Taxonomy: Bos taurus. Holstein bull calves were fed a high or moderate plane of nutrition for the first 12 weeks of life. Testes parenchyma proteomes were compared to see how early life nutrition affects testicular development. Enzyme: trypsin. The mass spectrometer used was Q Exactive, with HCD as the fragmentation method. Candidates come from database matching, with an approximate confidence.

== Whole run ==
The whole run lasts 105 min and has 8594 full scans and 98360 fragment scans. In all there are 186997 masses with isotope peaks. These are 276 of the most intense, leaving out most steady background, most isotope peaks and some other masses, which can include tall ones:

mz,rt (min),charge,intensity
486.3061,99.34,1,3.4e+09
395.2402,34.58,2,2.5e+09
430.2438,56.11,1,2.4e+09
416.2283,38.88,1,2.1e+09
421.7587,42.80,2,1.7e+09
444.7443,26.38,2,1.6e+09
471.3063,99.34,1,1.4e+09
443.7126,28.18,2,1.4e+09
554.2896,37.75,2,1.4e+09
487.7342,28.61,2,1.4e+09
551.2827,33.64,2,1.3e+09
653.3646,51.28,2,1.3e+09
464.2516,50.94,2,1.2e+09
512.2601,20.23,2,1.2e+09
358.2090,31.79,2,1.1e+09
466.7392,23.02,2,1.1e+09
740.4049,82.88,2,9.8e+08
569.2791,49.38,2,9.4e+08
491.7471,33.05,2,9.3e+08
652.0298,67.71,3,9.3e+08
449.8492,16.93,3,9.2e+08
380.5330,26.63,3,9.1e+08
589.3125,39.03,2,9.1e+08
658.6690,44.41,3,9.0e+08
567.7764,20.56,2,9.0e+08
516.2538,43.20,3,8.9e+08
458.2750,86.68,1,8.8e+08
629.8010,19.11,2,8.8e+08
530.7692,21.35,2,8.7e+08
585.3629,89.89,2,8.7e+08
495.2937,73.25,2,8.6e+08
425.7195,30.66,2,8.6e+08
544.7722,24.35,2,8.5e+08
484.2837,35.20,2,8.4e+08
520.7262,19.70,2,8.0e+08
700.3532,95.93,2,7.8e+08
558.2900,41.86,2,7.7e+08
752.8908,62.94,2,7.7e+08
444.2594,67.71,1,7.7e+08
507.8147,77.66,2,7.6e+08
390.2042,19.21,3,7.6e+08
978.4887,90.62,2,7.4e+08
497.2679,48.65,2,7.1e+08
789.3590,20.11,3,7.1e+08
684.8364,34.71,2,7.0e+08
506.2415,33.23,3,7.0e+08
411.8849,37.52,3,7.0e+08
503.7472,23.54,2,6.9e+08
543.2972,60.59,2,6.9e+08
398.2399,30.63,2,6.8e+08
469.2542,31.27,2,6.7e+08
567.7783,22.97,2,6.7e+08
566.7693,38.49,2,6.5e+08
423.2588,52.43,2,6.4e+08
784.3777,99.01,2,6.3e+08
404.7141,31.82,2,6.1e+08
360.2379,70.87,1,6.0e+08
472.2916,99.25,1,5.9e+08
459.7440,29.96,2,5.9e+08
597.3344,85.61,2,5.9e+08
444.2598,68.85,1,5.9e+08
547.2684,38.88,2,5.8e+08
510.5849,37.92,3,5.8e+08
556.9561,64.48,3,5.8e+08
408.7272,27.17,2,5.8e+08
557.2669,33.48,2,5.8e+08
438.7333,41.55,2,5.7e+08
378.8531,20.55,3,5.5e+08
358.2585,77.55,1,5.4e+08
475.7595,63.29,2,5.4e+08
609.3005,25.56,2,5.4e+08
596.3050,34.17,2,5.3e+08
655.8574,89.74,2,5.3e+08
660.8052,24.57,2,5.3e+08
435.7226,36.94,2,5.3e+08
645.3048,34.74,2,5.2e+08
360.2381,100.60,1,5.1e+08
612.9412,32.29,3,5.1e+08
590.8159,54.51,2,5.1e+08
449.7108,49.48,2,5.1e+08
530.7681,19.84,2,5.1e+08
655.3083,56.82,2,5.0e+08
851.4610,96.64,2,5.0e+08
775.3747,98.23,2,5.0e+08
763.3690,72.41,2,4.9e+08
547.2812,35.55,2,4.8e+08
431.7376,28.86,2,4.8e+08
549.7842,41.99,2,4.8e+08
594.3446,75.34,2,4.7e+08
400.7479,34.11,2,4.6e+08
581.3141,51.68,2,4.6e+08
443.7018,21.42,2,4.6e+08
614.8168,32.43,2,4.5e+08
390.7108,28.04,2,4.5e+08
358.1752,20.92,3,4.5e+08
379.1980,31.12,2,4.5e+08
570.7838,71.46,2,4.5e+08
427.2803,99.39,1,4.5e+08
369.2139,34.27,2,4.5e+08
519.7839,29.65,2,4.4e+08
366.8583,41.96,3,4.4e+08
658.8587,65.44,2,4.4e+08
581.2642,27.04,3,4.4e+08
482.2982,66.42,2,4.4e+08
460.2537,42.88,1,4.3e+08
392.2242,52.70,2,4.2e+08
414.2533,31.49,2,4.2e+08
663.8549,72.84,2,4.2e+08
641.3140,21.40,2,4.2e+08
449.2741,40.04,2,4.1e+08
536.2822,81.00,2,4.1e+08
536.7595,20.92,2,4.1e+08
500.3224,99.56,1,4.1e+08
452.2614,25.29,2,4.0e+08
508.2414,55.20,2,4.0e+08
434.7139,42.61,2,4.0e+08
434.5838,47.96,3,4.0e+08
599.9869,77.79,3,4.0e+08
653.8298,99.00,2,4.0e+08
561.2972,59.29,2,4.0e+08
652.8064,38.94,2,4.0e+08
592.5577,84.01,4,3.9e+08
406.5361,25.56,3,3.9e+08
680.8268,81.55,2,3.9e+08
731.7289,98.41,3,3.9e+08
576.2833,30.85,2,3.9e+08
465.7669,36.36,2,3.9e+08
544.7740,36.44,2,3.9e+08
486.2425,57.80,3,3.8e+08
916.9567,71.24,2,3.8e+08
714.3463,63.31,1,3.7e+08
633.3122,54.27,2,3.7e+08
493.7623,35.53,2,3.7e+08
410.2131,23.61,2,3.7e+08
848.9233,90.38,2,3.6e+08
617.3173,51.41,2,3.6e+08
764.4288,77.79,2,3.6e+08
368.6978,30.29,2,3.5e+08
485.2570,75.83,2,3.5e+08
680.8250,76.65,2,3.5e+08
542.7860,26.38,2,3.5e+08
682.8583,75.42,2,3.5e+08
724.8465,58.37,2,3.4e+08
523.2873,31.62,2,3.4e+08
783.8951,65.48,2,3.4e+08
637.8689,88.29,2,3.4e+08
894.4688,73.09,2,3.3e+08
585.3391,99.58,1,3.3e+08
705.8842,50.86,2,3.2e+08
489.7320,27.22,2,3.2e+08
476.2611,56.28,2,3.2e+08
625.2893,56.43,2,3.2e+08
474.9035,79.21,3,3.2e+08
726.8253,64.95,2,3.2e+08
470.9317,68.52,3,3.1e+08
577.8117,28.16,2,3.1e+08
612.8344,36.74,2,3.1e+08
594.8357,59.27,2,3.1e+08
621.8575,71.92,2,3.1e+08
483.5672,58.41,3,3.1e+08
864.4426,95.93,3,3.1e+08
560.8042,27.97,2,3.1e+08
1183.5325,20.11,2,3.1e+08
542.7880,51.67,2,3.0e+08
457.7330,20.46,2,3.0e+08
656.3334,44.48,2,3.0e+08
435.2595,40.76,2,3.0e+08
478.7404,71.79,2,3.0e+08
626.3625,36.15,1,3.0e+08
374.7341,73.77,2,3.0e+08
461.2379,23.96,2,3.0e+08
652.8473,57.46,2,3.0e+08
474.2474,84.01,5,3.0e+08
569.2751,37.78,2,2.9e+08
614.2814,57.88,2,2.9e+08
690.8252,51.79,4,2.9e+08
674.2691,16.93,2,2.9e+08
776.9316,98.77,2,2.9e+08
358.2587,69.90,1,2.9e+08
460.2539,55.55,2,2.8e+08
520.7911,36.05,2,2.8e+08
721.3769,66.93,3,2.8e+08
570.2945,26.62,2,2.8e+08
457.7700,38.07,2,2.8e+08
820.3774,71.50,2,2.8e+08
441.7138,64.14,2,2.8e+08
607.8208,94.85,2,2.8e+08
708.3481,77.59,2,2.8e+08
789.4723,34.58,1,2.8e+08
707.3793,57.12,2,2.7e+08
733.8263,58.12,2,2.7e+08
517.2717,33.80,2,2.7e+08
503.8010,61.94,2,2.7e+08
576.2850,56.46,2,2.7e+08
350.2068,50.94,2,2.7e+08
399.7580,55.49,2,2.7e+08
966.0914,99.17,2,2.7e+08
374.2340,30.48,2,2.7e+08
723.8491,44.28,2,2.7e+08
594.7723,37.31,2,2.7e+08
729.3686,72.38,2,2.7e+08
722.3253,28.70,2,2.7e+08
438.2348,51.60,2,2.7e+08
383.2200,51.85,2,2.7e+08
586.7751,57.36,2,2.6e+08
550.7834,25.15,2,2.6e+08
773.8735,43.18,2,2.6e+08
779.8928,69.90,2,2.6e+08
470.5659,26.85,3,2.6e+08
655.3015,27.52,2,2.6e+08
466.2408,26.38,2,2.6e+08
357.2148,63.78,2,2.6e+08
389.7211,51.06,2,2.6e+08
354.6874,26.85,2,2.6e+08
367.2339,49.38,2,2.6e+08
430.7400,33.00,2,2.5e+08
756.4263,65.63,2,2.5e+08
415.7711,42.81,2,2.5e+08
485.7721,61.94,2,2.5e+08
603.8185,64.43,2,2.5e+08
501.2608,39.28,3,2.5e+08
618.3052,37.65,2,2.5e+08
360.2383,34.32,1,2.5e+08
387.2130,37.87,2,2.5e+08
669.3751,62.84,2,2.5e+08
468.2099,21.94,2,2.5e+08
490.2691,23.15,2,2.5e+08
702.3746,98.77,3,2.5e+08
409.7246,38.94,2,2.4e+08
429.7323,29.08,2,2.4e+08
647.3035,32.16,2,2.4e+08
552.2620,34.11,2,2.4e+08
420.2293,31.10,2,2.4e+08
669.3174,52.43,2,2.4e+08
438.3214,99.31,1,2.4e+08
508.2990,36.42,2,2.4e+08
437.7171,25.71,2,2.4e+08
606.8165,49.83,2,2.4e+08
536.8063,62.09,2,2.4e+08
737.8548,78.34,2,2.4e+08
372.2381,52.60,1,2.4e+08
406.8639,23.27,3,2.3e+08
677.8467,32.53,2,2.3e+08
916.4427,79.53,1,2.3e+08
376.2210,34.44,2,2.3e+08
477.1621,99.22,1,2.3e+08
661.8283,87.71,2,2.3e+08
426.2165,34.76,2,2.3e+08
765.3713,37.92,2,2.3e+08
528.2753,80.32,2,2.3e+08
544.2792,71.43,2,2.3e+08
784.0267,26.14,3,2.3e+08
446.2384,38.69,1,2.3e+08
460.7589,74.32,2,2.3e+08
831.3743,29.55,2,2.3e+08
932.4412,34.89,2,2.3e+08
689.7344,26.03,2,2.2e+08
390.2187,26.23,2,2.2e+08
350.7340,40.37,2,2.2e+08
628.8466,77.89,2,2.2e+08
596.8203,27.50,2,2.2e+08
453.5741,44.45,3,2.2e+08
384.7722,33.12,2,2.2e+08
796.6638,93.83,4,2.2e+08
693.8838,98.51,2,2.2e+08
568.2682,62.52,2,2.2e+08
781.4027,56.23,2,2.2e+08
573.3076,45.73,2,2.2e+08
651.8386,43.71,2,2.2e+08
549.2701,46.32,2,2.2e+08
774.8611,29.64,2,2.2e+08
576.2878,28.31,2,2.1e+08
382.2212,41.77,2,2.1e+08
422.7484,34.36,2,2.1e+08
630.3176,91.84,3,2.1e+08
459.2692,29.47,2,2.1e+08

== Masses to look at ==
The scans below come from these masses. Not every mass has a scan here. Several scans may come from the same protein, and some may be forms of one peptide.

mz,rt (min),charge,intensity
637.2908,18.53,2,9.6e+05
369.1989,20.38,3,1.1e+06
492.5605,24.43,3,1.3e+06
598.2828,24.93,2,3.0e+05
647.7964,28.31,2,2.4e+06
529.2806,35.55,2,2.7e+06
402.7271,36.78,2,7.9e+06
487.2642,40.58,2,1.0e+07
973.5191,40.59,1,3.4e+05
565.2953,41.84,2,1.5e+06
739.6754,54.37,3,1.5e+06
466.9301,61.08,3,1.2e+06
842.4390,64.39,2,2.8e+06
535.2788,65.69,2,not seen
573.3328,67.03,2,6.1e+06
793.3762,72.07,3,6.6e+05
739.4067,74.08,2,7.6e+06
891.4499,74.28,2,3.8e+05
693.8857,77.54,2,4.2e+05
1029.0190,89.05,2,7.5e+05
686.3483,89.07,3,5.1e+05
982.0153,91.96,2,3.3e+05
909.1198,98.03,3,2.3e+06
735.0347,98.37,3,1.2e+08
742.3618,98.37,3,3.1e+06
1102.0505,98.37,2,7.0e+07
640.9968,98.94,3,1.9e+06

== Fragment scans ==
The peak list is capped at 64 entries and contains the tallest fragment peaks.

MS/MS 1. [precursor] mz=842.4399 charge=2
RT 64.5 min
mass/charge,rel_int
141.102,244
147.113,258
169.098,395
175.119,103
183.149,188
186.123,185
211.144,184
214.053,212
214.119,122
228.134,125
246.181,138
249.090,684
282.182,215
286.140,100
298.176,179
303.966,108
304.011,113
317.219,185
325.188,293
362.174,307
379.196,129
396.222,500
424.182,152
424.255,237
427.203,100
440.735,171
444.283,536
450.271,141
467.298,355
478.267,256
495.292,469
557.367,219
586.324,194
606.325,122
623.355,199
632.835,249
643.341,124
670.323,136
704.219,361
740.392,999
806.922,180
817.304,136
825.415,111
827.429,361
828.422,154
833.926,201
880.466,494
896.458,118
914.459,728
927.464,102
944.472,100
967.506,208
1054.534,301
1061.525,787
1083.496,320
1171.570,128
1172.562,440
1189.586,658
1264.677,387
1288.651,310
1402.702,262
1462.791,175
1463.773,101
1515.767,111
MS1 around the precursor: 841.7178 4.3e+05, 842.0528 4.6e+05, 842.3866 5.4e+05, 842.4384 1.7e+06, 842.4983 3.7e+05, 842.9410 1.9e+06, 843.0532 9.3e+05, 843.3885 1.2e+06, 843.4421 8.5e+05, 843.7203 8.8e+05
Proposed peptide: APLNVQFSSPGPGDAVK
ID confidence: very high, 99%
From: Filamin B (FLNB, E1BKX7)
Fragment annotation:
| m/z | ion |
|---|---|
| 147.11 | y1 |
| 246.18 | y2 |
| 317.22 | y3 |
| 586.32 | y6 |
| 643.34 | y7 |
| 740.39 | y8 |
| 827.43 | y9 |
| 914.46 | y10 |
| 1061.53 | y11 |
| 1189.59 | y12 |
| 1288.65 | y13 |
| 1402.70 | y14 |
| 1515.77 | y15 |
| 806.92 | y16^2 |
| 169.10 | b2 |
| 282.18 | b3 |
| 396.22 | b4 |
| 495.29 | b5 |
| 623.36 | b6 |
| 944.47 | b9 |
| 896.46 | y10-18 |
| 1171.57 | y12-18 |
| 1172.56 | y12-17 |
| 379.20 | b4-17 |
| 478.27 | b5-17 |
| 606.33 | b6-17 |
| 927.46 | b9-17 |
| 141.10 | a2 |
| 467.30 | a5 |
| 833.93 | p-17^2 |
| 183.15 | int(PL-28) |
| 186.12 | int(NV-28) |
| 211.14 | int(PL) |
| 214.12 | int(NV) |
| 228.13 | int(LN) |
| 286.14 | int(DAV) |
| 325.19 | int(PLN) |
| 424.18 | int(PGPGD) |
| 424.26 | int(PLNV) |
Apparently also in the isolation window: TM(ox)LPEDC(cam)SDPTPLSSPLSGVHDR (3+, m/z 843.06): y1 175.12, b2 249.09, b3 362.17, y3 427.20, y6 670.32, y8 880.47, y10 1054.53

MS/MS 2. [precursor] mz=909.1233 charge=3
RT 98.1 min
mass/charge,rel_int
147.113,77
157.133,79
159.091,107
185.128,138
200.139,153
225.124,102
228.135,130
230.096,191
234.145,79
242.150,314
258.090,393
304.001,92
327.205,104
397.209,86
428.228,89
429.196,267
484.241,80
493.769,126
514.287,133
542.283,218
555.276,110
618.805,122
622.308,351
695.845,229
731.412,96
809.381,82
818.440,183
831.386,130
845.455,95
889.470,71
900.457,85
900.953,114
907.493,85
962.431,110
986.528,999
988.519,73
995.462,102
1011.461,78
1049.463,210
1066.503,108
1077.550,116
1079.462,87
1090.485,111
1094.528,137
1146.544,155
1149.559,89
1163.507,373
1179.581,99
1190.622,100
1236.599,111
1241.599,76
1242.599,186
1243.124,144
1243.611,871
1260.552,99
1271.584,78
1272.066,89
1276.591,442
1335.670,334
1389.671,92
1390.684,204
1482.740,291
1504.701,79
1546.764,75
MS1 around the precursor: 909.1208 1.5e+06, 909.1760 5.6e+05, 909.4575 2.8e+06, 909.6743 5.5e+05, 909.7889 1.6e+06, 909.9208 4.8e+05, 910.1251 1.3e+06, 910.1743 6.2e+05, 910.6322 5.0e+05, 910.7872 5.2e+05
Proposed peptide: IQWVDDTHALGVFPC(cam)PASAAEALTR
ID confidence: very high, 99%
From: R3H domain and coiled-coil containing 1 (R3HCC1, F1MFT2)
Fragment annotation:
| m/z | ion |
|---|---|
| 731.41 | y7 |
| 818.44 | y8 |
| 889.47 | y9 |
| 986.53 | y10 |
| 493.77 | y10^2 |
| 1146.54 | y11 |
| 1243.61 | y12 |
| 622.31 | y12^2 |
| 1390.68 | y13 |
| 695.85 | y13^2 |
| 1546.76 | y15 |
| 1149.56 | y22^2 |
| 1242.60 | y23^2 |
| 242.15 | b2 |
| 428.23 | b3 |
| 995.46 | b8 |
| 1066.50 | b9 |
| 1179.58 | b10 |
| 1236.60 | b11 |
| 618.81 | b11^2 |
| 1335.67 | b12 |
| 1482.74 | b13 |
| 225.12 | b2-17 |
| 1049.46 | b9-17 |
| 157.13 | int(AL-28) |
| 185.13 | int(AL) |
| 230.10 | int(PC(cam)-28) |
| 258.09 | int(PC(cam)) |
| 159.09 | Imm-W |

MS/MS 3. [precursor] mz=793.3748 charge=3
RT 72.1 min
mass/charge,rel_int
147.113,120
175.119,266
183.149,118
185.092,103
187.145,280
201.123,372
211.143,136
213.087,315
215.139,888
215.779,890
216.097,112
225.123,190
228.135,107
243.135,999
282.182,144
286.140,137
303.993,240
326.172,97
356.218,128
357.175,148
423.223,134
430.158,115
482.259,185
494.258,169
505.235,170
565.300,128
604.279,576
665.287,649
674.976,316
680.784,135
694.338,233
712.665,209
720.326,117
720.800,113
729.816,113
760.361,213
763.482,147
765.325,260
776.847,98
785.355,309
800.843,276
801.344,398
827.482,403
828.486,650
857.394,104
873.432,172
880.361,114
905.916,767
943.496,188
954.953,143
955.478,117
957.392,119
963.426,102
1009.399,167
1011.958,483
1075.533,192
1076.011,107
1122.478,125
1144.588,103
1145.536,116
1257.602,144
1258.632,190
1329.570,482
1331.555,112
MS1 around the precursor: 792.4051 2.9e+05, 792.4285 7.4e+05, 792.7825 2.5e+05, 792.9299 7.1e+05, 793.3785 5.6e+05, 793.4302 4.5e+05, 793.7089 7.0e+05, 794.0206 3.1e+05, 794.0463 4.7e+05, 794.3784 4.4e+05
Proposed peptide: ELLPDPLAAEPSESESHAGTGDR
ID confidence: very high, 99%
From: R3H domain and coiled-coil containing 1 (R3HCC1, F1MFT2)
Fragment annotation:
| m/z | ion |
|---|---|
| 175.12 | y1 |
| 505.24 | y5 |
| 357.18 | y7^2 |
| 1329.57 | y13 |
| 665.29 | y13^2 |
| 729.82 | y14^2 |
| 765.33 | y15^2 |
| 800.84 | y16^2 |
| 857.39 | y17^2 |
| 905.92 | y18^2 |
| 963.43 | y19^2 |
| 1011.96 | y20^2 |
| 674.98 | y20^3 |
| 712.67 | y21^3 |
| 243.14 | b2 |
| 356.22 | b3 |
| 216.10 | y4-17^2 |
| 720.80 | y14-18^2 |
| 225.12 | b2-18 |
| 215.14 | a2 |
| 282.18 | int(PLA) |
| 326.17 | int(LPD) |
| 423.22 | int(LPDP) |
| 482.26 | int(PLAAE) |
| 494.26 | int(PDPLA) |
| 565.30 | int(PDPLAA) |
| 801.34 | y16^2 13C |

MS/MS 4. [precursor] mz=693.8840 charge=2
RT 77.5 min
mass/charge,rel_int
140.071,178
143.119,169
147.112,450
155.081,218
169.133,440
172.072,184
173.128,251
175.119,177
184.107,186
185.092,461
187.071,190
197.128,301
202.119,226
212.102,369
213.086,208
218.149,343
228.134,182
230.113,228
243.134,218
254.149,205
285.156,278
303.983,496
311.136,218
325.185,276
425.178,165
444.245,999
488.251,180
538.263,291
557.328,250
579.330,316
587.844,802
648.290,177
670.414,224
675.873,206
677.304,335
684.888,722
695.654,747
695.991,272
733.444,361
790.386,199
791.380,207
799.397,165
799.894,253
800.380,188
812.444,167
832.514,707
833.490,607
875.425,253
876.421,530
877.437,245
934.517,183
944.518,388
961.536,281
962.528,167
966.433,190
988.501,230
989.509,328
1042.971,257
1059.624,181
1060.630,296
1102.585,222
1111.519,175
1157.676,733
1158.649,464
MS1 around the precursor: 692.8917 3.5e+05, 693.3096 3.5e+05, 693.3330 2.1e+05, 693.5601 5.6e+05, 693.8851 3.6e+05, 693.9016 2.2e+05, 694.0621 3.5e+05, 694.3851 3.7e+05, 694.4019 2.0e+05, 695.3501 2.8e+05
Proposed peptide: QTPVQYLLPEAK
ID confidence: very high, 99%
From: protein-serine/threonine phosphatase (CTDSP1, E1BDE3)
Fragment annotation:
| m/z | ion |
|---|---|
| 147.11 | y1 |
| 218.15 | y2 |
| 444.25 | y4 |
| 557.33 | y5 |
| 670.41 | y6 |
| 961.54 | y8 |
| 579.33 | y10^2 |
| 230.11 | b2 |
| 944.52 | y8-17 |
| 212.10 | b2-18 |
| 213.09 | b2-17 |
| 202.12 | a2 |
| 325.19 | int(PVQ) |
| 488.25 | int(PVQY) |

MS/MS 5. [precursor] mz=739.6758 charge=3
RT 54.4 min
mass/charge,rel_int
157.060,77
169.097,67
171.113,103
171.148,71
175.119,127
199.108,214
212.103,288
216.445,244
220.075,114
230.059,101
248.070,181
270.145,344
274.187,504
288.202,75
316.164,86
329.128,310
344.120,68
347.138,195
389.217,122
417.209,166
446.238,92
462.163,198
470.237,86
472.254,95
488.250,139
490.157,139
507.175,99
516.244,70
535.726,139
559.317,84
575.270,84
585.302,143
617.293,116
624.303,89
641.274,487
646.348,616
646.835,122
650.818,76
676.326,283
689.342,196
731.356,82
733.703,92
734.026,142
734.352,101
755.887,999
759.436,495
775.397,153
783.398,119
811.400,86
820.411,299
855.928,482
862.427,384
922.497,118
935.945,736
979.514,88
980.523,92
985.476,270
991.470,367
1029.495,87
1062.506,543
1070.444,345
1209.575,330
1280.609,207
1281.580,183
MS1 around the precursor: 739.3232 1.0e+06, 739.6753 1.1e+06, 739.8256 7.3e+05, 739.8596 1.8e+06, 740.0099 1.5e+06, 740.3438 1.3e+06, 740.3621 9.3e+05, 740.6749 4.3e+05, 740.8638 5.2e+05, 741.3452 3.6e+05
Proposed peptide: C(cam)SVC(cam)AEPIMPEPGREETVR
ID confidence: very high, 99%
From: Zyxin (ZYX, F6PUM3)
Fragment annotation:
| m/z | ion |
|---|---|
| 175.12 | y1 |
| 274.19 | y2 |
| 472.25 | y8^2 |
| 585.30 | y10^2 |
| 650.82 | y11^2 |
| 755.89 | y13^2 |
| 820.41 | y14^2 |
| 855.93 | y15^2 |
| 935.95 | y16^2 |
| 985.48 | y17^2 |
| 248.07 | b2 |
| 347.14 | b3 |
| 507.18 | b4 |
| 811.40 | y14-18^2 |
| 230.06 | b2-18 |
| 329.13 | b3-18 |
| 220.08 | a2 |
| 516.24 | int(REET) |
Apparently also in the isolation window: TPAFAESVTEGDVR (2+, m/z 739.86): b2 199.11, b3 270.15, y3 389.22, y4 446.24, b5 488.25, b6 617.29, y6 676.33, y7 775.40, y8 862.43, y9 991.47, y10 1062.51, y11 1209.58, y12 1280.61

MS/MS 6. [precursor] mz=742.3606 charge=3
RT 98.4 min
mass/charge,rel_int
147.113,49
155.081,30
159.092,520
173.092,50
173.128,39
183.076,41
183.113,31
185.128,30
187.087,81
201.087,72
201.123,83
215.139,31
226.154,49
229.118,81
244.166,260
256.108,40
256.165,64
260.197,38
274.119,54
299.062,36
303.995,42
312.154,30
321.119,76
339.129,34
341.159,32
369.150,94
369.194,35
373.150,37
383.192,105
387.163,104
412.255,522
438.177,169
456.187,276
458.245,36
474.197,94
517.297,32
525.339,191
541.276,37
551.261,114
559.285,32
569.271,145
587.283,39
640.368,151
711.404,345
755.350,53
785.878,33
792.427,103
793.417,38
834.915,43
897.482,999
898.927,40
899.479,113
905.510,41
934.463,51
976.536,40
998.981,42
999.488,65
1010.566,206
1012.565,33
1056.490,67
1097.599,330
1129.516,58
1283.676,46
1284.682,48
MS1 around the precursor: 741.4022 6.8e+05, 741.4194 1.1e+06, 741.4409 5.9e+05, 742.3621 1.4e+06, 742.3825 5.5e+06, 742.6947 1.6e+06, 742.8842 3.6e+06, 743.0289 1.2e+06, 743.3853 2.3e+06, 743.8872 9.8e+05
Proposed peptide: IDEAQVEQDAQALFQAGELK + a sodium ion in place of a proton (+21.982 Da) (site open)
ID confidence: low, 40%
From: Annexin A5 (ANXA5, P81287), if the peptide is right
Fragment annotation:
| m/z | ion |
|---|---|
| 147.11 | y1 |
| 260.20 | y2 |
| 517.30 | y5 |
| 792.43 | y7 |
| 905.51 | y8 |
| 976.54 | y9 |
| 834.92 | y15^2 |
| 934.46 | y17^2 |
| 998.98 | y18^2 |
| 1056.49 | y19^2 |
| 229.12 | b2 |
| 201.12 | a2 |
| 999.49 | y18^2 13C |

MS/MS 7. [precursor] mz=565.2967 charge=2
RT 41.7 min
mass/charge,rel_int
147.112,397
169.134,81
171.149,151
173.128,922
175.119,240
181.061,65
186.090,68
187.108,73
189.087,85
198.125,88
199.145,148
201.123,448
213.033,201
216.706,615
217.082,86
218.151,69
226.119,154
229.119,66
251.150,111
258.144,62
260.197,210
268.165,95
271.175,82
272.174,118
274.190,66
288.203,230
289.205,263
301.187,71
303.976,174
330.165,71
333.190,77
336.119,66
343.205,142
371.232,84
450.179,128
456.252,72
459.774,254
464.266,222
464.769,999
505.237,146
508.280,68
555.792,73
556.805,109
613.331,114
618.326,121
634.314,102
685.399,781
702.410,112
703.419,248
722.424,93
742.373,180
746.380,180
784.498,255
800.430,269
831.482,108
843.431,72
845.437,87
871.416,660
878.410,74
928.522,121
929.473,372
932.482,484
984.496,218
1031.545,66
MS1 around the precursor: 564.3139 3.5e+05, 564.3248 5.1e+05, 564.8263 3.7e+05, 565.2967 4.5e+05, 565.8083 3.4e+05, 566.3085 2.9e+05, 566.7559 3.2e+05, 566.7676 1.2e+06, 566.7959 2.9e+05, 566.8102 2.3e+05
Proposed peptide: SLEDPSQVVR
ID confidence: very high, 98%
From: Importin 4 (IPO4, A0A3Q1N3C7)
Fragment annotation:
| m/z | ion |
|---|---|
| 175.12 | y1 |
| 274.19 | y2 |
| 685.40 | y6 |
| 343.21 | y6^2 |
| 800.43 | y7 |
| 929.47 | y8 |
| 201.12 | b2 |
| 330.17 | b3 |
| 173.13 | a2 |
Apparently also in the isolation window: REDLVEEIK (2+, m/z 565.81): y1 147.11, y2 260.20, b5 613.33, b6 742.37, b7 871.42, b8 984.50

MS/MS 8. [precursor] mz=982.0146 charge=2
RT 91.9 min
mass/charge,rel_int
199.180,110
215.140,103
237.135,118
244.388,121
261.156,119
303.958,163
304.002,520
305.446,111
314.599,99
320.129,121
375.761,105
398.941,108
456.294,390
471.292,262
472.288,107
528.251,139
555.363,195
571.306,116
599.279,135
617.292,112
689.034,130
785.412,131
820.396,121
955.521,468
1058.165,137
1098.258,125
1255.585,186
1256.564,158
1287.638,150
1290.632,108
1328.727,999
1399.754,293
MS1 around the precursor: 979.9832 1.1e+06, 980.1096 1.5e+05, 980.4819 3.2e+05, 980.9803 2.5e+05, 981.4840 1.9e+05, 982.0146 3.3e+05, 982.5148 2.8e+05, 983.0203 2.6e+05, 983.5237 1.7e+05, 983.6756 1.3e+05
Proposed peptide: TLTTM(ox)APYLGIDDVPLAR
ID confidence: high, 90%
From: Importin 4 (IPO4, A0A3Q1N3C7)
Fragment annotation:
| m/z | ion |
|---|---|
| 456.29 | y4 |
| 555.36 | y5 |
| 785.41 | y7 |
| 955.52 | y9 |
| 1328.73 | y12 |
| 1399.75 | y13 |
| 215.14 | b2 |
| 571.31 | b6-64 |
| 617.29 | b6-18 |
| 320.13 | int(TM(ox)A) |

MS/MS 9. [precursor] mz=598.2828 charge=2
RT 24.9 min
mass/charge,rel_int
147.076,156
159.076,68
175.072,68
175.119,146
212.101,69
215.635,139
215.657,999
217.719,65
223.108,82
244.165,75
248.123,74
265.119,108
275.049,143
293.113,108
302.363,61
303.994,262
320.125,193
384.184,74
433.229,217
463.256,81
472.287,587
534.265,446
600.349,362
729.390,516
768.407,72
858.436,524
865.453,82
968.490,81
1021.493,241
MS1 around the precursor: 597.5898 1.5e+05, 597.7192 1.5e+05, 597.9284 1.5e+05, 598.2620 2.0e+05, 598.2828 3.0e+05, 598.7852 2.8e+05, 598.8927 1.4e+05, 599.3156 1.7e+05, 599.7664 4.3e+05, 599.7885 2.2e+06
Proposed peptide: SSYEEQPTVR
ID confidence: very high, 99%
From: Transmembrane protein 231 (TMEM231, A7MB75)
Fragment annotation:
| m/z | ion |
|---|---|
| 175.12 | y1 |
| 472.29 | y4 |
| 600.35 | y5 |
| 729.39 | y6 |
| 858.44 | y7 |
| 1021.49 | y8 |
| 175.07 | b2 |
| 320.13 | b3-18 |
| 147.08 | a2 |
| 265.12 | int(YE-28) |
| 293.11 | int(YE) |

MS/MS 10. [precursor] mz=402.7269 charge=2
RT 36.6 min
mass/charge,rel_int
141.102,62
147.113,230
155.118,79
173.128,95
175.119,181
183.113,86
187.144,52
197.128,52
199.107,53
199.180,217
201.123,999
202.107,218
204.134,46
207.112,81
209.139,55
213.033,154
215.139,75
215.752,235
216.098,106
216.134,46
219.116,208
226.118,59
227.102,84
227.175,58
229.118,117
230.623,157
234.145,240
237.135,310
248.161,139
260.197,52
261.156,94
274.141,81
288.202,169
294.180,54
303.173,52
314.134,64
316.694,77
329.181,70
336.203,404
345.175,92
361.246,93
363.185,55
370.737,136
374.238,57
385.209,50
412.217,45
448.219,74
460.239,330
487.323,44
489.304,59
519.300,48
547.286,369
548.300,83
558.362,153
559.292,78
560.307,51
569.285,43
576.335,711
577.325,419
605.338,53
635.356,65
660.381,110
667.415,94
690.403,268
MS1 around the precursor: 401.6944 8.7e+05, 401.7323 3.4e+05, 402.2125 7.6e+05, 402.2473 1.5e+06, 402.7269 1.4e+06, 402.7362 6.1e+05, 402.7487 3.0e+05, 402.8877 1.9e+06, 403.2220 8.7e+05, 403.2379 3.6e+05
Proposed peptide: DLSQLTK
ID confidence: moderate, 65%
From: Glycogen phosphorylase, liver form (PYGL, Q0VCM4), if the peptide is right
Fragment annotation:
| m/z | ion |
|---|---|
| 147.11 | y1 |
| 248.16 | y2 |
| 361.25 | y3 |
| 489.30 | y4 |
| 576.34 | y5 |
| 229.12 | b2 |
| 201.12 | a2 |
| 329.18 | int(LSQ) |
Apparently also in the isolation window: VHVPGGLSPESK (3+, m/z 402.89): y2 234.15, b2 237.14, b3 336.20, y3 363.19, y4 460.24, b7 660.38

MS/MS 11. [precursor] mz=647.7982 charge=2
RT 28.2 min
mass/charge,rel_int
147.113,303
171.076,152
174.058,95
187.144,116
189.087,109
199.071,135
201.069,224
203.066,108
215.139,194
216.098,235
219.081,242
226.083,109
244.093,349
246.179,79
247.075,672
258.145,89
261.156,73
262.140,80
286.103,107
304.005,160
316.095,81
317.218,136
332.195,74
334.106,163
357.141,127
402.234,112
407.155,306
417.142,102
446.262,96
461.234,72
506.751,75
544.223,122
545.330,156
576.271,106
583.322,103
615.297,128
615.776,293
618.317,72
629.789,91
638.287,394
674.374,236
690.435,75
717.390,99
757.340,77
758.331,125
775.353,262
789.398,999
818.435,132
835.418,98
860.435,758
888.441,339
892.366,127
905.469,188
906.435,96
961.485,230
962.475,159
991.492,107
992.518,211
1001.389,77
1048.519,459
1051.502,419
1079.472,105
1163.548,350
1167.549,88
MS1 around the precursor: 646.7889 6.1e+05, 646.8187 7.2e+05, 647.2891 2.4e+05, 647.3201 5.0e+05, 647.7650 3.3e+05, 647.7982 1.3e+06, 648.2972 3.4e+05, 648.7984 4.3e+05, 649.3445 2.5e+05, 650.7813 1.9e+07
Proposed peptide: NEYLQADEANK
ID confidence: very high, 99%
From: E3 ubiquitin-protein ligase RNF14 (RNF14, A0A3Q1LRV8)
Fragment annotation:
| m/z | ion |
|---|---|
| 147.11 | y1 |
| 261.16 | y2 |
| 332.20 | y3 |
| 461.23 | y4 |
| 576.27 | y5 |
| 775.35 | y7 |
| 888.44 | y8 |
| 1051.50 | y9 |
| 244.09 | b2 |
| 407.16 | b3 |
| 757.34 | y7-18 |
| 758.33 | y7-17 |
| 226.08 | b2-18 |
| 216.10 | a2 |

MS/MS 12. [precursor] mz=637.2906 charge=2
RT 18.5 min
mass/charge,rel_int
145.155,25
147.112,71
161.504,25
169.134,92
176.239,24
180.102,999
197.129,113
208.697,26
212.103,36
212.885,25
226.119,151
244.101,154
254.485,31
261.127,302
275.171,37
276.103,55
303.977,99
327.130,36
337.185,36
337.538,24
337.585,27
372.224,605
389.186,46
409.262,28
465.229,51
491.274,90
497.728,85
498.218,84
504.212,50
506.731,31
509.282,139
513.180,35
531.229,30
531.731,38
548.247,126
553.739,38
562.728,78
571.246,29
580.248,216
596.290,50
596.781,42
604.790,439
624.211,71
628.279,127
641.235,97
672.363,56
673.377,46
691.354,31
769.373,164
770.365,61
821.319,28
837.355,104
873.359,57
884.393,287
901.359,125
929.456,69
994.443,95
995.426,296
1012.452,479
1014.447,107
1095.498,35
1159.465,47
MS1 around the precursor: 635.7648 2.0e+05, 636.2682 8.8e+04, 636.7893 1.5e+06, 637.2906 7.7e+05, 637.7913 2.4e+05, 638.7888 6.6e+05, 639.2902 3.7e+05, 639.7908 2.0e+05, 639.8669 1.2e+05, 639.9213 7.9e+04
Proposed peptide: LM(ox)QDMEHPQK isolated at M+1
ID confidence: very high, 99%
From: Zyxin (ZYX, F6PUM3)
Fragment annotation:
| m/z | ion |
|---|---|
| 147.11 | y1 |
| 275.17 | y2 |
| 372.22 | y3 |
| 509.28 | y4 |
| 769.37 | y6 |
| 884.39 | y7 |
| 1012.45 | y8 |
| 506.73 | y8^2 |
| 580.25 | y9^2 |
| 261.13 | b2 |
| 389.19 | b3 |
| 504.21 | b4 |
| 901.36 | b7 |
| 491.27 | y4-18 |
| 994.44 | y8-18 |
| 995.43 | y8-17 |
| 497.73 | y8-18^2 |
| 498.22 | y8-17^2 |
| 548.25 | y9-64^2 |
| 571.25 | y9-18^2 |
| 197.13 | b2-64 |
| 837.36 | b7-64 |
| 873.36 | a7 |
| 604.79 | p-64^2 |
| 628.28 | p-17^2 |
| 226.12 | int(PQ) |
| 276.10 | int(M(ox)Q) |
| 513.18 | int(DMEH) |

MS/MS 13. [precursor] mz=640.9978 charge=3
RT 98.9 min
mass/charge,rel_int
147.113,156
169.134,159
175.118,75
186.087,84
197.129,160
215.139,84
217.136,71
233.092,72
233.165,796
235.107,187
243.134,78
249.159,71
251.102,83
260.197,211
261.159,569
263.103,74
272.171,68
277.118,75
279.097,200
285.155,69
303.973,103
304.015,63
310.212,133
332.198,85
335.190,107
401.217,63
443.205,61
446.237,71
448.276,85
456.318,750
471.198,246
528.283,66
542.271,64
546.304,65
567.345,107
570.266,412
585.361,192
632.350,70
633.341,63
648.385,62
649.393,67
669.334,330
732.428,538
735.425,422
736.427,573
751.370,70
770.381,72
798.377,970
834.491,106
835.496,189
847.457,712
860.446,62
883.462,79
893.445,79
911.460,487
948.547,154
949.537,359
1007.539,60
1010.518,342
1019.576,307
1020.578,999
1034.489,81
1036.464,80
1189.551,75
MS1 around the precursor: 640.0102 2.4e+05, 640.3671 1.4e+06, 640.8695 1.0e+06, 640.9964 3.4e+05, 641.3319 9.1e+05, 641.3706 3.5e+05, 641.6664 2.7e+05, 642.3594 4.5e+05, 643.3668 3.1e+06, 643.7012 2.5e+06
Proposed peptide: DFAHVVEIYDFEPVLK
ID confidence: very high, 99%
From: R3H domain and coiled-coil containing 1 (R3HCC1, F1MFT2)
Fragment annotation:
| m/z | ion |
|---|---|
| 147.11 | y1 |
| 260.20 | y2 |
| 456.32 | y4 |
| 585.36 | y5 |
| 732.43 | y6 |
| 847.46 | y7 |
| 1010.52 | y8 |
| 263.10 | b2 |
| 471.20 | b4 |
| 570.27 | b5 |
| 669.33 | b6 |
| 798.38 | b7 |
| 911.46 | b8 |
| 1189.55 | b10 |
| 567.35 | y5-18 |
| 893.45 | b8-18 |
| 235.11 | a2 |
| 443.21 | a4 |
| 542.27 | a5 |
| 770.38 | a7 |
| 883.46 | a8 |
| 169.13 | int(PV-28) |
| 197.13 | int(PV) |
| 215.14 | int(EI-28) |
| 243.13 | int(EI) |
| 251.10 | int(YD-28) |
| 277.12 | int(FE) |
| 279.10 | int(YD) |
| 310.21 | int(PVL) |
Apparently also in the isolation window: FLANVSTVLTSK (2+, m/z 640.37): b2 261.16, b3 332.20, y3 335.19, b4 446.24, y4 448.28, y7 735.43, y8 834.49, y10 1019.58

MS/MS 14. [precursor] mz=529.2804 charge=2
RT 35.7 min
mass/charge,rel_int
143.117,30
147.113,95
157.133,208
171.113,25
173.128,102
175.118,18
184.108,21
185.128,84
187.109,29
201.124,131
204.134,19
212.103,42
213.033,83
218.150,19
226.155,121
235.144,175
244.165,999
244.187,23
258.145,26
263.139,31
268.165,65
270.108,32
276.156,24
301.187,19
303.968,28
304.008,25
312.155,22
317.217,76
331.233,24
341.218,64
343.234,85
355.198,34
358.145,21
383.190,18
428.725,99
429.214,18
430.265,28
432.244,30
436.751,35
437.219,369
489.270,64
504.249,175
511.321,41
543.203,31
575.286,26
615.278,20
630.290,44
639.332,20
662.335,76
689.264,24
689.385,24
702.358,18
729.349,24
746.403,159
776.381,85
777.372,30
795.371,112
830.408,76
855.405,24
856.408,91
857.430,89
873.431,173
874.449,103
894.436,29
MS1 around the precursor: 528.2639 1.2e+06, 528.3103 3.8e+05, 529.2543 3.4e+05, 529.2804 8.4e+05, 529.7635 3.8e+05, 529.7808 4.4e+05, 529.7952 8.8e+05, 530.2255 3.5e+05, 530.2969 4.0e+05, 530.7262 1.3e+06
Proposed peptide: ALPNSEDLAK
ID confidence: very high, 99%
From: Dynamin-like GTPase OPA1, mitochondrial (OPA1, A0A3Q1LJL3)
Fragment annotation:
| m/z | ion |
|---|---|
| 147.11 | y1 |
| 218.15 | y2 |
| 331.23 | y3 |
| 662.34 | y6 |
| 776.38 | y7 |
| 873.43 | y8 |
| 437.22 | y8^2 |
| 185.13 | b2 |
| 201.12 | y2-17 |
| 856.41 | y8-17 |
| 157.13 | a2 |
| 543.20 | int(PNSED) |
Apparently also in the isolation window: ALQGSLGGVEK (2+, m/z 529.80): y2 276.16, y4 432.24, y5 489.27, y7 689.39, y8 746.40

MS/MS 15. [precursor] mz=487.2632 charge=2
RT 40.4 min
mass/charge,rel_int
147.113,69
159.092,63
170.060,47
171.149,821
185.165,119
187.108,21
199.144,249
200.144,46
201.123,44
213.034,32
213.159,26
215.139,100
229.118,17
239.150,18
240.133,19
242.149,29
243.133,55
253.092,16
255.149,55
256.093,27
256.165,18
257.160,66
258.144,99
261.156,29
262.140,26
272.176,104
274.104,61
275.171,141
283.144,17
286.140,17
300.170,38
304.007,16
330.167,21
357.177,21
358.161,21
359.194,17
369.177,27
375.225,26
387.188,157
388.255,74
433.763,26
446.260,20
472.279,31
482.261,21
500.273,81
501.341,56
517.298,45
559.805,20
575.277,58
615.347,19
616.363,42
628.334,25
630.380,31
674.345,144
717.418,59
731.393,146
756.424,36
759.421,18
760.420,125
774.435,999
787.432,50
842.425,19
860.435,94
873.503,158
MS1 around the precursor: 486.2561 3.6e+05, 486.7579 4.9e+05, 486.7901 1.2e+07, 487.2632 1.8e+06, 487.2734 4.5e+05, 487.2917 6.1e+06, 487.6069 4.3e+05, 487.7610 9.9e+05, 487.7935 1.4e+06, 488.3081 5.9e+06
Proposed peptide: IEDVAALDK
ID confidence: very high, 99%
From: Glycogen phosphorylase, liver form (PYGL, Q0VCM4)
Fragment annotation:
| m/z | ion |
|---|---|
| 147.11 | y1 |
| 262.14 | y2 |
| 375.23 | y3 |
| 446.26 | y4 |
| 517.30 | y5 |
| 616.36 | y6 |
| 731.39 | y7 |
| 860.44 | y8 |
| 243.13 | b2 |
| 358.16 | b3 |
| 500.27 | y5-17 |
| 300.17 | y6-17^2 |
| 842.43 | y8-18 |
| 215.14 | a2 |
| 330.17 | a3 |

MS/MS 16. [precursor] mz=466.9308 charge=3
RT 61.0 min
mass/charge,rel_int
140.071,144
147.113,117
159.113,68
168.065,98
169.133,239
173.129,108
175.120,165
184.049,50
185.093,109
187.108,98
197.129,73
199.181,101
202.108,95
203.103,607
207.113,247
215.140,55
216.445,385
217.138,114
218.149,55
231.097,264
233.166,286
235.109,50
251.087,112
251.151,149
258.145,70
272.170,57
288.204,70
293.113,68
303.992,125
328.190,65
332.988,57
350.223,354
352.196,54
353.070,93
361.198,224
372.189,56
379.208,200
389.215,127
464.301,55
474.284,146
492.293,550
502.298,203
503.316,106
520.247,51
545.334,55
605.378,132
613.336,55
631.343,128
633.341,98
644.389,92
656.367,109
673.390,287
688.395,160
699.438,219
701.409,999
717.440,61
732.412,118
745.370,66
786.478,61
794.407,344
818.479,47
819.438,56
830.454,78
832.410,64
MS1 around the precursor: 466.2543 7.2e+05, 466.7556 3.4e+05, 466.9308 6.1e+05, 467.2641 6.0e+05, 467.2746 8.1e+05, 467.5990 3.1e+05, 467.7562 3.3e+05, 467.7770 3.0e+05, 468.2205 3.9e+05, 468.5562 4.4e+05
Proposed peptide: HLQIIYEINQK
ID confidence: very high, 99%
From: Glycogen phosphorylase, liver form (PYGL, Q0VCM4)
Fragment annotation:
| m/z | ion |
|---|---|
| 147.11 | y1 |
| 389.22 | y3 |
| 502.30 | y4 |
| 631.34 | y5 |
| 794.41 | y6 |
| 251.15 | b2 |
| 379.21 | b3 |
| 492.29 | b4 |
| 605.38 | b5 |
| 258.15 | y2-17 |
| 372.19 | y3-17 |
| 613.34 | y5-18 |
| 361.20 | b3-18 |
| 474.28 | b4-18 |
| 464.30 | a4 |

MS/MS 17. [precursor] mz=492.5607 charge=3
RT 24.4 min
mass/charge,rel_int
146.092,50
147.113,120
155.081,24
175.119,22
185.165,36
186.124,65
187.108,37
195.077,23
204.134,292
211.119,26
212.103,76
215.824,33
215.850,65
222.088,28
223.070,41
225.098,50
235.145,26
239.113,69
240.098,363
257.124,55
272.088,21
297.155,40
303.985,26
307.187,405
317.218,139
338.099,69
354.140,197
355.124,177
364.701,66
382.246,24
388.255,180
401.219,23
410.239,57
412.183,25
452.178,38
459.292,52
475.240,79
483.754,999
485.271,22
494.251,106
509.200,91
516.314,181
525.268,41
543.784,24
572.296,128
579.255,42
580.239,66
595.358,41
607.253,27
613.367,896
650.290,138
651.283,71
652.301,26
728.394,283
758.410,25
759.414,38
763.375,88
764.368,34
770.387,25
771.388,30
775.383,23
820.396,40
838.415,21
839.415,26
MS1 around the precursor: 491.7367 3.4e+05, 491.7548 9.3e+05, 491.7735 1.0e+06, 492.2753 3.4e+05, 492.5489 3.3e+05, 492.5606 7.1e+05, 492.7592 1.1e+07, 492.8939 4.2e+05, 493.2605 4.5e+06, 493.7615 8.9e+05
Proposed peptide: DGC(cam)GVGEVAAGN(deam)GRR
ID confidence: low, 60%
From: Prefoldin subunit 3 (VBP1, Q2TBX2), if the peptide is right
Fragment annotation:
| m/z | ion |
|---|---|
| 175.12 | y1 |
| 401.22 | y8^2 |
| 494.25 | y10^2 |
| 543.78 | y11^2 |
| 572.30 | y12^2 |
| 651.28 | b14^2 |

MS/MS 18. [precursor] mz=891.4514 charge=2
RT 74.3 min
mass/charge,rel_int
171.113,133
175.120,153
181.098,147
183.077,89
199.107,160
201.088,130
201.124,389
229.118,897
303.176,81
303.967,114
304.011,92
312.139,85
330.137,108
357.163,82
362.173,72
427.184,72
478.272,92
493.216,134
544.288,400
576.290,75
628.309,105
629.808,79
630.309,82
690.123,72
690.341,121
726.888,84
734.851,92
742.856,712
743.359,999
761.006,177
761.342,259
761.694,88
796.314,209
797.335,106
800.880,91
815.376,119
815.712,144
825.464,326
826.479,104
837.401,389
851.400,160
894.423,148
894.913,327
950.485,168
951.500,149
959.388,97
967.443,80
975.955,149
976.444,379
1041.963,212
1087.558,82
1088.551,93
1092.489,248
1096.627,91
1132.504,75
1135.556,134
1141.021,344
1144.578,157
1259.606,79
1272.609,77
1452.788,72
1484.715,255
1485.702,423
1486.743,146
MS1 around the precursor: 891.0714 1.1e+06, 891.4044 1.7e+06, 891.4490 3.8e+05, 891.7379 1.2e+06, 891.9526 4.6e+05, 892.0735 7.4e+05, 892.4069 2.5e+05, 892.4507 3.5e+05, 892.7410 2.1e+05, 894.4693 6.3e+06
Proposed peptide: (ac)-SAEPVC(cam)SALPAIPYHK
ID confidence: high, 90%
From: Receptor-interacting serine/threonine-protein kinase 2 (RIPK2, Q3SZJ2)
Fragment annotation:
| m/z | ion |
|---|---|
| 544.29 | y4 |
| 825.46 | y7 |
| 1096.63 | y10 |
| 1452.79 | y13 |
| 726.89 | y13^2 |
| 201.09 | b2 |
| 427.18 | b4 |
| 183.08 | b2-18 |
Apparently also in the isolation window: VEYPTMYSTDPENGHIFNC(cam)IQR (3+, m/z 891.07): y1 175.12, b2 229.12, y2 303.18, y4 576.29, y5 690.34, y6 837.40, y7 950.49, y8 1087.56, y9 1144.58, y12 1484.72

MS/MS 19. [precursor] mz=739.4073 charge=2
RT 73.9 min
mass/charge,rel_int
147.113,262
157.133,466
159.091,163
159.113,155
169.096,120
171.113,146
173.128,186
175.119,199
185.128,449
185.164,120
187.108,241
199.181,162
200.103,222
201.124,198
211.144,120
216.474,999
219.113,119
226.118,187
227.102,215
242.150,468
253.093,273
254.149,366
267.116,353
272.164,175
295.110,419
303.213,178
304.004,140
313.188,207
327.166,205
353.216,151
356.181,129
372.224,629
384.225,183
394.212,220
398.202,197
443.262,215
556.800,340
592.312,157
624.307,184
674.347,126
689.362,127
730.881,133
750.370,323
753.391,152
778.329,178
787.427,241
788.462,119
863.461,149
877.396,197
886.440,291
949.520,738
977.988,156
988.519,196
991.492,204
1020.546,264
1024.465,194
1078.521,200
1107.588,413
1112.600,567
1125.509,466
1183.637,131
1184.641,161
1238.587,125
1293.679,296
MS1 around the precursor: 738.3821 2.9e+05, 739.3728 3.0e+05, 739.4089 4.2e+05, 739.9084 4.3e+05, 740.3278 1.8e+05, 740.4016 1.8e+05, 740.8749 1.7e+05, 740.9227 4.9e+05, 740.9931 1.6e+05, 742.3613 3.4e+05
Proposed peptide: AISVSAPVFYAPQK
ID confidence: very high, 99%
From: Zyxin (ZYX, F6PUM3)
Fragment annotation:
| m/z | ion |
|---|---|
| 147.11 | y1 |
| 372.22 | y3 |
| 443.26 | y4 |
| 753.39 | y6 |
| 949.52 | y8 |
| 1020.55 | y9 |
| 1107.59 | y10 |
| 1293.68 | y12 |
| 185.13 | b2 |
| 272.16 | b3 |
| 254.15 | b3-18 |
| 353.22 | b4-18 |
| 157.13 | a2 |
| 730.88 | p-17^2 |

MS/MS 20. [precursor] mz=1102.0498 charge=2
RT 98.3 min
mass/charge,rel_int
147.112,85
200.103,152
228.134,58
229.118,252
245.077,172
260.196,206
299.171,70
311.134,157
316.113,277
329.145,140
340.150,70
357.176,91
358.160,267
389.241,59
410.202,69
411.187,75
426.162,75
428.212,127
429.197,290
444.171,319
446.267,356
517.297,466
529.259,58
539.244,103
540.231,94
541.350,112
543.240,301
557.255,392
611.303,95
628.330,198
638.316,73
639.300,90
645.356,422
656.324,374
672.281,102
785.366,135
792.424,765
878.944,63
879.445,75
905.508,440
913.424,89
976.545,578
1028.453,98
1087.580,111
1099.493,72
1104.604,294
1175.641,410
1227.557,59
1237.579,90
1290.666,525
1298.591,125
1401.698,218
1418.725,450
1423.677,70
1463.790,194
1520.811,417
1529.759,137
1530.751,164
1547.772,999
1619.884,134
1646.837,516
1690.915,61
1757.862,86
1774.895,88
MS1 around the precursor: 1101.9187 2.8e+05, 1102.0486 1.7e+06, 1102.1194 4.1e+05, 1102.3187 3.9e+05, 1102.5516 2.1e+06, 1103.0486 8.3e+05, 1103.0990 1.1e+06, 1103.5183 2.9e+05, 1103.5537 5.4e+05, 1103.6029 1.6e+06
Proposed peptide: IDEAQVEQDAQALFQAGELK
ID confidence: very high, 99%
From: Annexin A5 (ANXA5, P81287)
Fragment annotation:
| m/z | ion |
|---|---|
| 147.11 | y1 |
| 260.20 | y2 |
| 389.24 | y3 |
| 517.30 | y5 |
| 645.36 | y6 |
| 792.42 | y7 |
| 905.51 | y8 |
| 976.55 | y9 |
| 1104.60 | y10 |
| 1175.64 | y11 |
| 1290.67 | y12 |
| 1418.73 | y13 |
| 1547.77 | y14 |
| 1646.84 | y15 |
| 1774.90 | y16 |
| 229.12 | b2 |
| 358.16 | b3 |
| 429.20 | b4 |
| 557.26 | b5 |
| 656.32 | b6 |
| 785.37 | b7 |
| 913.42 | b8 |
| 1028.45 | b9 |
| 1099.49 | b10 |
| 1227.56 | b11 |
| 1298.59 | b12 |
| 628.33 | y6-17 |
| 1087.58 | y10-17 |
| 1401.70 | y13-17 |
| 1529.76 | y14-18 |
| 1530.75 | y14-17 |
| 878.94 | y16-18^2 |
| 879.45 | y16-17^2 |
| 340.15 | b3-18 |
| 411.19 | b4-18 |
| 539.24 | b5-18 |
| 540.23 | b5-17 |
| 638.32 | b6-18 |
| 639.30 | b6-17 |
| 529.26 | a5 |
| 200.10 | int(AQ) |
| 228.13 | int(QV) |
| 245.08 | int(DE) |
| 299.17 | int(AQV) |
| 311.13 | int(EAQ-18) |
| 316.11 | int(DEA) |
| 329.15 | int(EAQ) |
| 357.18 | int(QVE) |
| 428.21 | int(EAQV) |
| 444.17 | int(DEAQ) |

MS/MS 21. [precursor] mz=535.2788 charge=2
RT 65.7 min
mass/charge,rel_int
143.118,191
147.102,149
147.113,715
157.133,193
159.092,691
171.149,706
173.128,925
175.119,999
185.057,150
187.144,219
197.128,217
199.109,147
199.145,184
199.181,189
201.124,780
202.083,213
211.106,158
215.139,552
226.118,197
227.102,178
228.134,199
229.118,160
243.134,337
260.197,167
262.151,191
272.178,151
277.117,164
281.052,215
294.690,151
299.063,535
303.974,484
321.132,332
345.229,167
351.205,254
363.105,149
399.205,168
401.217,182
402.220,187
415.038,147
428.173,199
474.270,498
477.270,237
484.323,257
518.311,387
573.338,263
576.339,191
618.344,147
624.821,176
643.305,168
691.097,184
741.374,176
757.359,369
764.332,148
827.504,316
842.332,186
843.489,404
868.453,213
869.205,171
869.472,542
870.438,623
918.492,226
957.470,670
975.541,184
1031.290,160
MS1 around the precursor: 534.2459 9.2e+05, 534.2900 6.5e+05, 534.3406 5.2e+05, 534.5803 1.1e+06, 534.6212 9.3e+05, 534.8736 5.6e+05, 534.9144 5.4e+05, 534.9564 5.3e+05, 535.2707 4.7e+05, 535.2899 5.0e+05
Proposed peptide: unknown

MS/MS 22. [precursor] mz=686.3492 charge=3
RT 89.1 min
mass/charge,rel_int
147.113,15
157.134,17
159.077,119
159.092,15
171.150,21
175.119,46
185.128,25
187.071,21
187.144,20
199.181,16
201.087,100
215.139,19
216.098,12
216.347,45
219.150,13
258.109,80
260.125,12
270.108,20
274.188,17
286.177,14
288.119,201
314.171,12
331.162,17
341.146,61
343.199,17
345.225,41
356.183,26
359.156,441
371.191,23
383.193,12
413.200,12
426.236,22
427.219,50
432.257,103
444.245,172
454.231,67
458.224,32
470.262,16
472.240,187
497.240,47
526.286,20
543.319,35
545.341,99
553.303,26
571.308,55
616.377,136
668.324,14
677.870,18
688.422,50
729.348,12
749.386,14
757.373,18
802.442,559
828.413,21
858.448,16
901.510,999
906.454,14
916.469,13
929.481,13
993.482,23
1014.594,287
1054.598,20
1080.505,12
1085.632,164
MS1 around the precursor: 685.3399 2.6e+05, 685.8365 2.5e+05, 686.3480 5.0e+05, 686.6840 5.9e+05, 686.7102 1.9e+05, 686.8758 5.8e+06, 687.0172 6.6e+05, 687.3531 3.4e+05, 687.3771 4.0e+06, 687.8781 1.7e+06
Proposed peptide: VVSQYSSLLSPM(ox)SVDAVMK
ID confidence: high, 85%
From: T-complex protein 1 subunit delta (CCT4, Q2T9X2)
Fragment annotation:
| m/z | ion |
|---|---|
| 147.11 | y1 |
| 749.39 | y7 |
| 993.48 | y9 |
| 497.24 | y9^2 |
| 1080.51 | y10 |
| 286.18 | b3 |
| 929.48 | y9-64 |
| 171.15 | a2 |

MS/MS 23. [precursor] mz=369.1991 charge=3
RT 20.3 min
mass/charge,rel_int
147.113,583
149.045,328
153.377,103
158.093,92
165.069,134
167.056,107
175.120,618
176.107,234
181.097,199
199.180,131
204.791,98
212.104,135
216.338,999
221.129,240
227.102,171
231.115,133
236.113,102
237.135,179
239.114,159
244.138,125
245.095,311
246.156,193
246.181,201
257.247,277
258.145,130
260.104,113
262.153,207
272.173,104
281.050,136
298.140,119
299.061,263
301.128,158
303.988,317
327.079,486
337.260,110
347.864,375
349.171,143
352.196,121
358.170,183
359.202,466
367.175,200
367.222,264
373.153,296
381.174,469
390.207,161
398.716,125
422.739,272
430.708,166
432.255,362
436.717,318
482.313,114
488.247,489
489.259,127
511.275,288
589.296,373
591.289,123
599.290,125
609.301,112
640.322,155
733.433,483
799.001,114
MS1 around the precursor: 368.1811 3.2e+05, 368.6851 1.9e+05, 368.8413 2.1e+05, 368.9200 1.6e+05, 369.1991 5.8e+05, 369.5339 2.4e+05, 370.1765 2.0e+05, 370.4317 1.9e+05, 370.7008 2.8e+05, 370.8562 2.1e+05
Proposed peptide: PM(ox)QPGPHVVK
ID confidence: moderate, 70%
Other candidates: P(ox)MQPGPHVVK (very low, 30%)
From: Filamin B (FLNB, E1BKX7)
Fragment annotation (best match):
| m/z | ion |
|---|---|
| 147.11 | y1 |
| 246.18 | y2 |
| 482.31 | y4 |
| 733.43 | y7 |
| 367.22 | y7^2 |
| 245.10 | b2 |
| 373.15 | b3 |
| 381.17 | b7^2 |
| 430.71 | b8^2 |
| 422.74 | y8-17^2 |
| 181.10 | b2-64 |
| 347.86 | p-64^3 |

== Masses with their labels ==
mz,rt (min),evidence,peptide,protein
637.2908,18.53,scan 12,LM(ox)QDMEHPQK isolated at M+1,ZYX
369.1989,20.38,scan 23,PM(ox)QPGPHVVK (site uncertain),FLNB
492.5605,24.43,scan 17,DGC(cam)GVGEVAAGN(deam)GRR (uncertain),"VBP1, if the peptide is right"
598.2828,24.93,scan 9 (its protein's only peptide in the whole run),SSYEEQPTVR,TMEM231 (rests on one peptide)
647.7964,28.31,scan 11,NEYLQADEANK,RNF14
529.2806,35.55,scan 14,ALPNSEDLAK,OPA1
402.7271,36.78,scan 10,DLSQLTK (uncertain),"PYGL, if the peptide is right"
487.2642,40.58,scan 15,IEDVAALDK,PYGL
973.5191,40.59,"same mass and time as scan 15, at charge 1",IEDVAALDK,PYGL
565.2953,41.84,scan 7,SLEDPSQVVR,IPO4
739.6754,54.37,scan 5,C(cam)SVC(cam)AEPIMPEPGREETVR,ZYX
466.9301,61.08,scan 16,HLQIIYEINQK,PYGL
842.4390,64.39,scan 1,APLNVQFSSPGPGDAVK,FLNB
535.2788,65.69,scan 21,not assigned,-
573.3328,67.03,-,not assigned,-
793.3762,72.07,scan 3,ELLPDPLAAEPSESESHAGTGDR,R3HCC1
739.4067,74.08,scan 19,AISVSAPVFYAPQK,ZYX
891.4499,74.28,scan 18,(ac)-SAEPVC(cam)SALPAIPYHK,RIPK2
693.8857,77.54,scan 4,QTPVQYLLPEAK,CTDSP1
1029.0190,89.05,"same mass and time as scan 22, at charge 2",VVSQYSSLLSPM(ox)SVDAVMK,CCT4
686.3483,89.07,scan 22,VVSQYSSLLSPM(ox)SVDAVMK,CCT4
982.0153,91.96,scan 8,TLTTM(ox)APYLGIDDVPLAR,IPO4
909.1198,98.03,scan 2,IQWVDDTHALGVFPC(cam)PASAAEALTR,R3HCC1
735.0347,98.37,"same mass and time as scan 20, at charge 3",IDEAQVEQDAQALFQAGELK,ANXA5
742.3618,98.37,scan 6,IDEAQVEQDAQALFQAGELK with a sodium ion in place of a proton (+21.982 Da); the site is not settled (only a guess),"ANXA5, if the peptide is right"
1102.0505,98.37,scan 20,IDEAQVEQDAQALFQAGELK,ANXA5
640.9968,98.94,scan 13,DFAHVVEIYDFEPVLK,R3HCC1

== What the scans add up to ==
- Scans 1 and 23: 2 peptides of Filamin B (FLNB, E1BKX7). These scans cover residues 420-429 and 878-894 of its 2633 residues.
- Scans 2, 3 and 13: 3 peptides of R3H domain and coiled-coil containing 1 (R3HCC1, F1MFT2). These scans cover residues 253-275, 363-378 and 396-420 of its 490 residues.
- Scans 5, 12 and 19: 3 peptides of Zyxin (ZYX, F6PUM3). These scans cover residues 62-75, 408-417 and 546-564 of its 612 residues.
- Scans 7 and 8: 2 peptides of Importin 4 (IPO4, A0A3Q1N3C7). These scans cover residues 183-200 and 402-411 of its 1148 residues.
- Scans 15 and 16: 2 peptides of Glycogen phosphorylase, liver form (PYGL, Q0VCM4). These scans cover residues 400-410 and 716-724 of its 851 residues. Scan 10 may belong here too.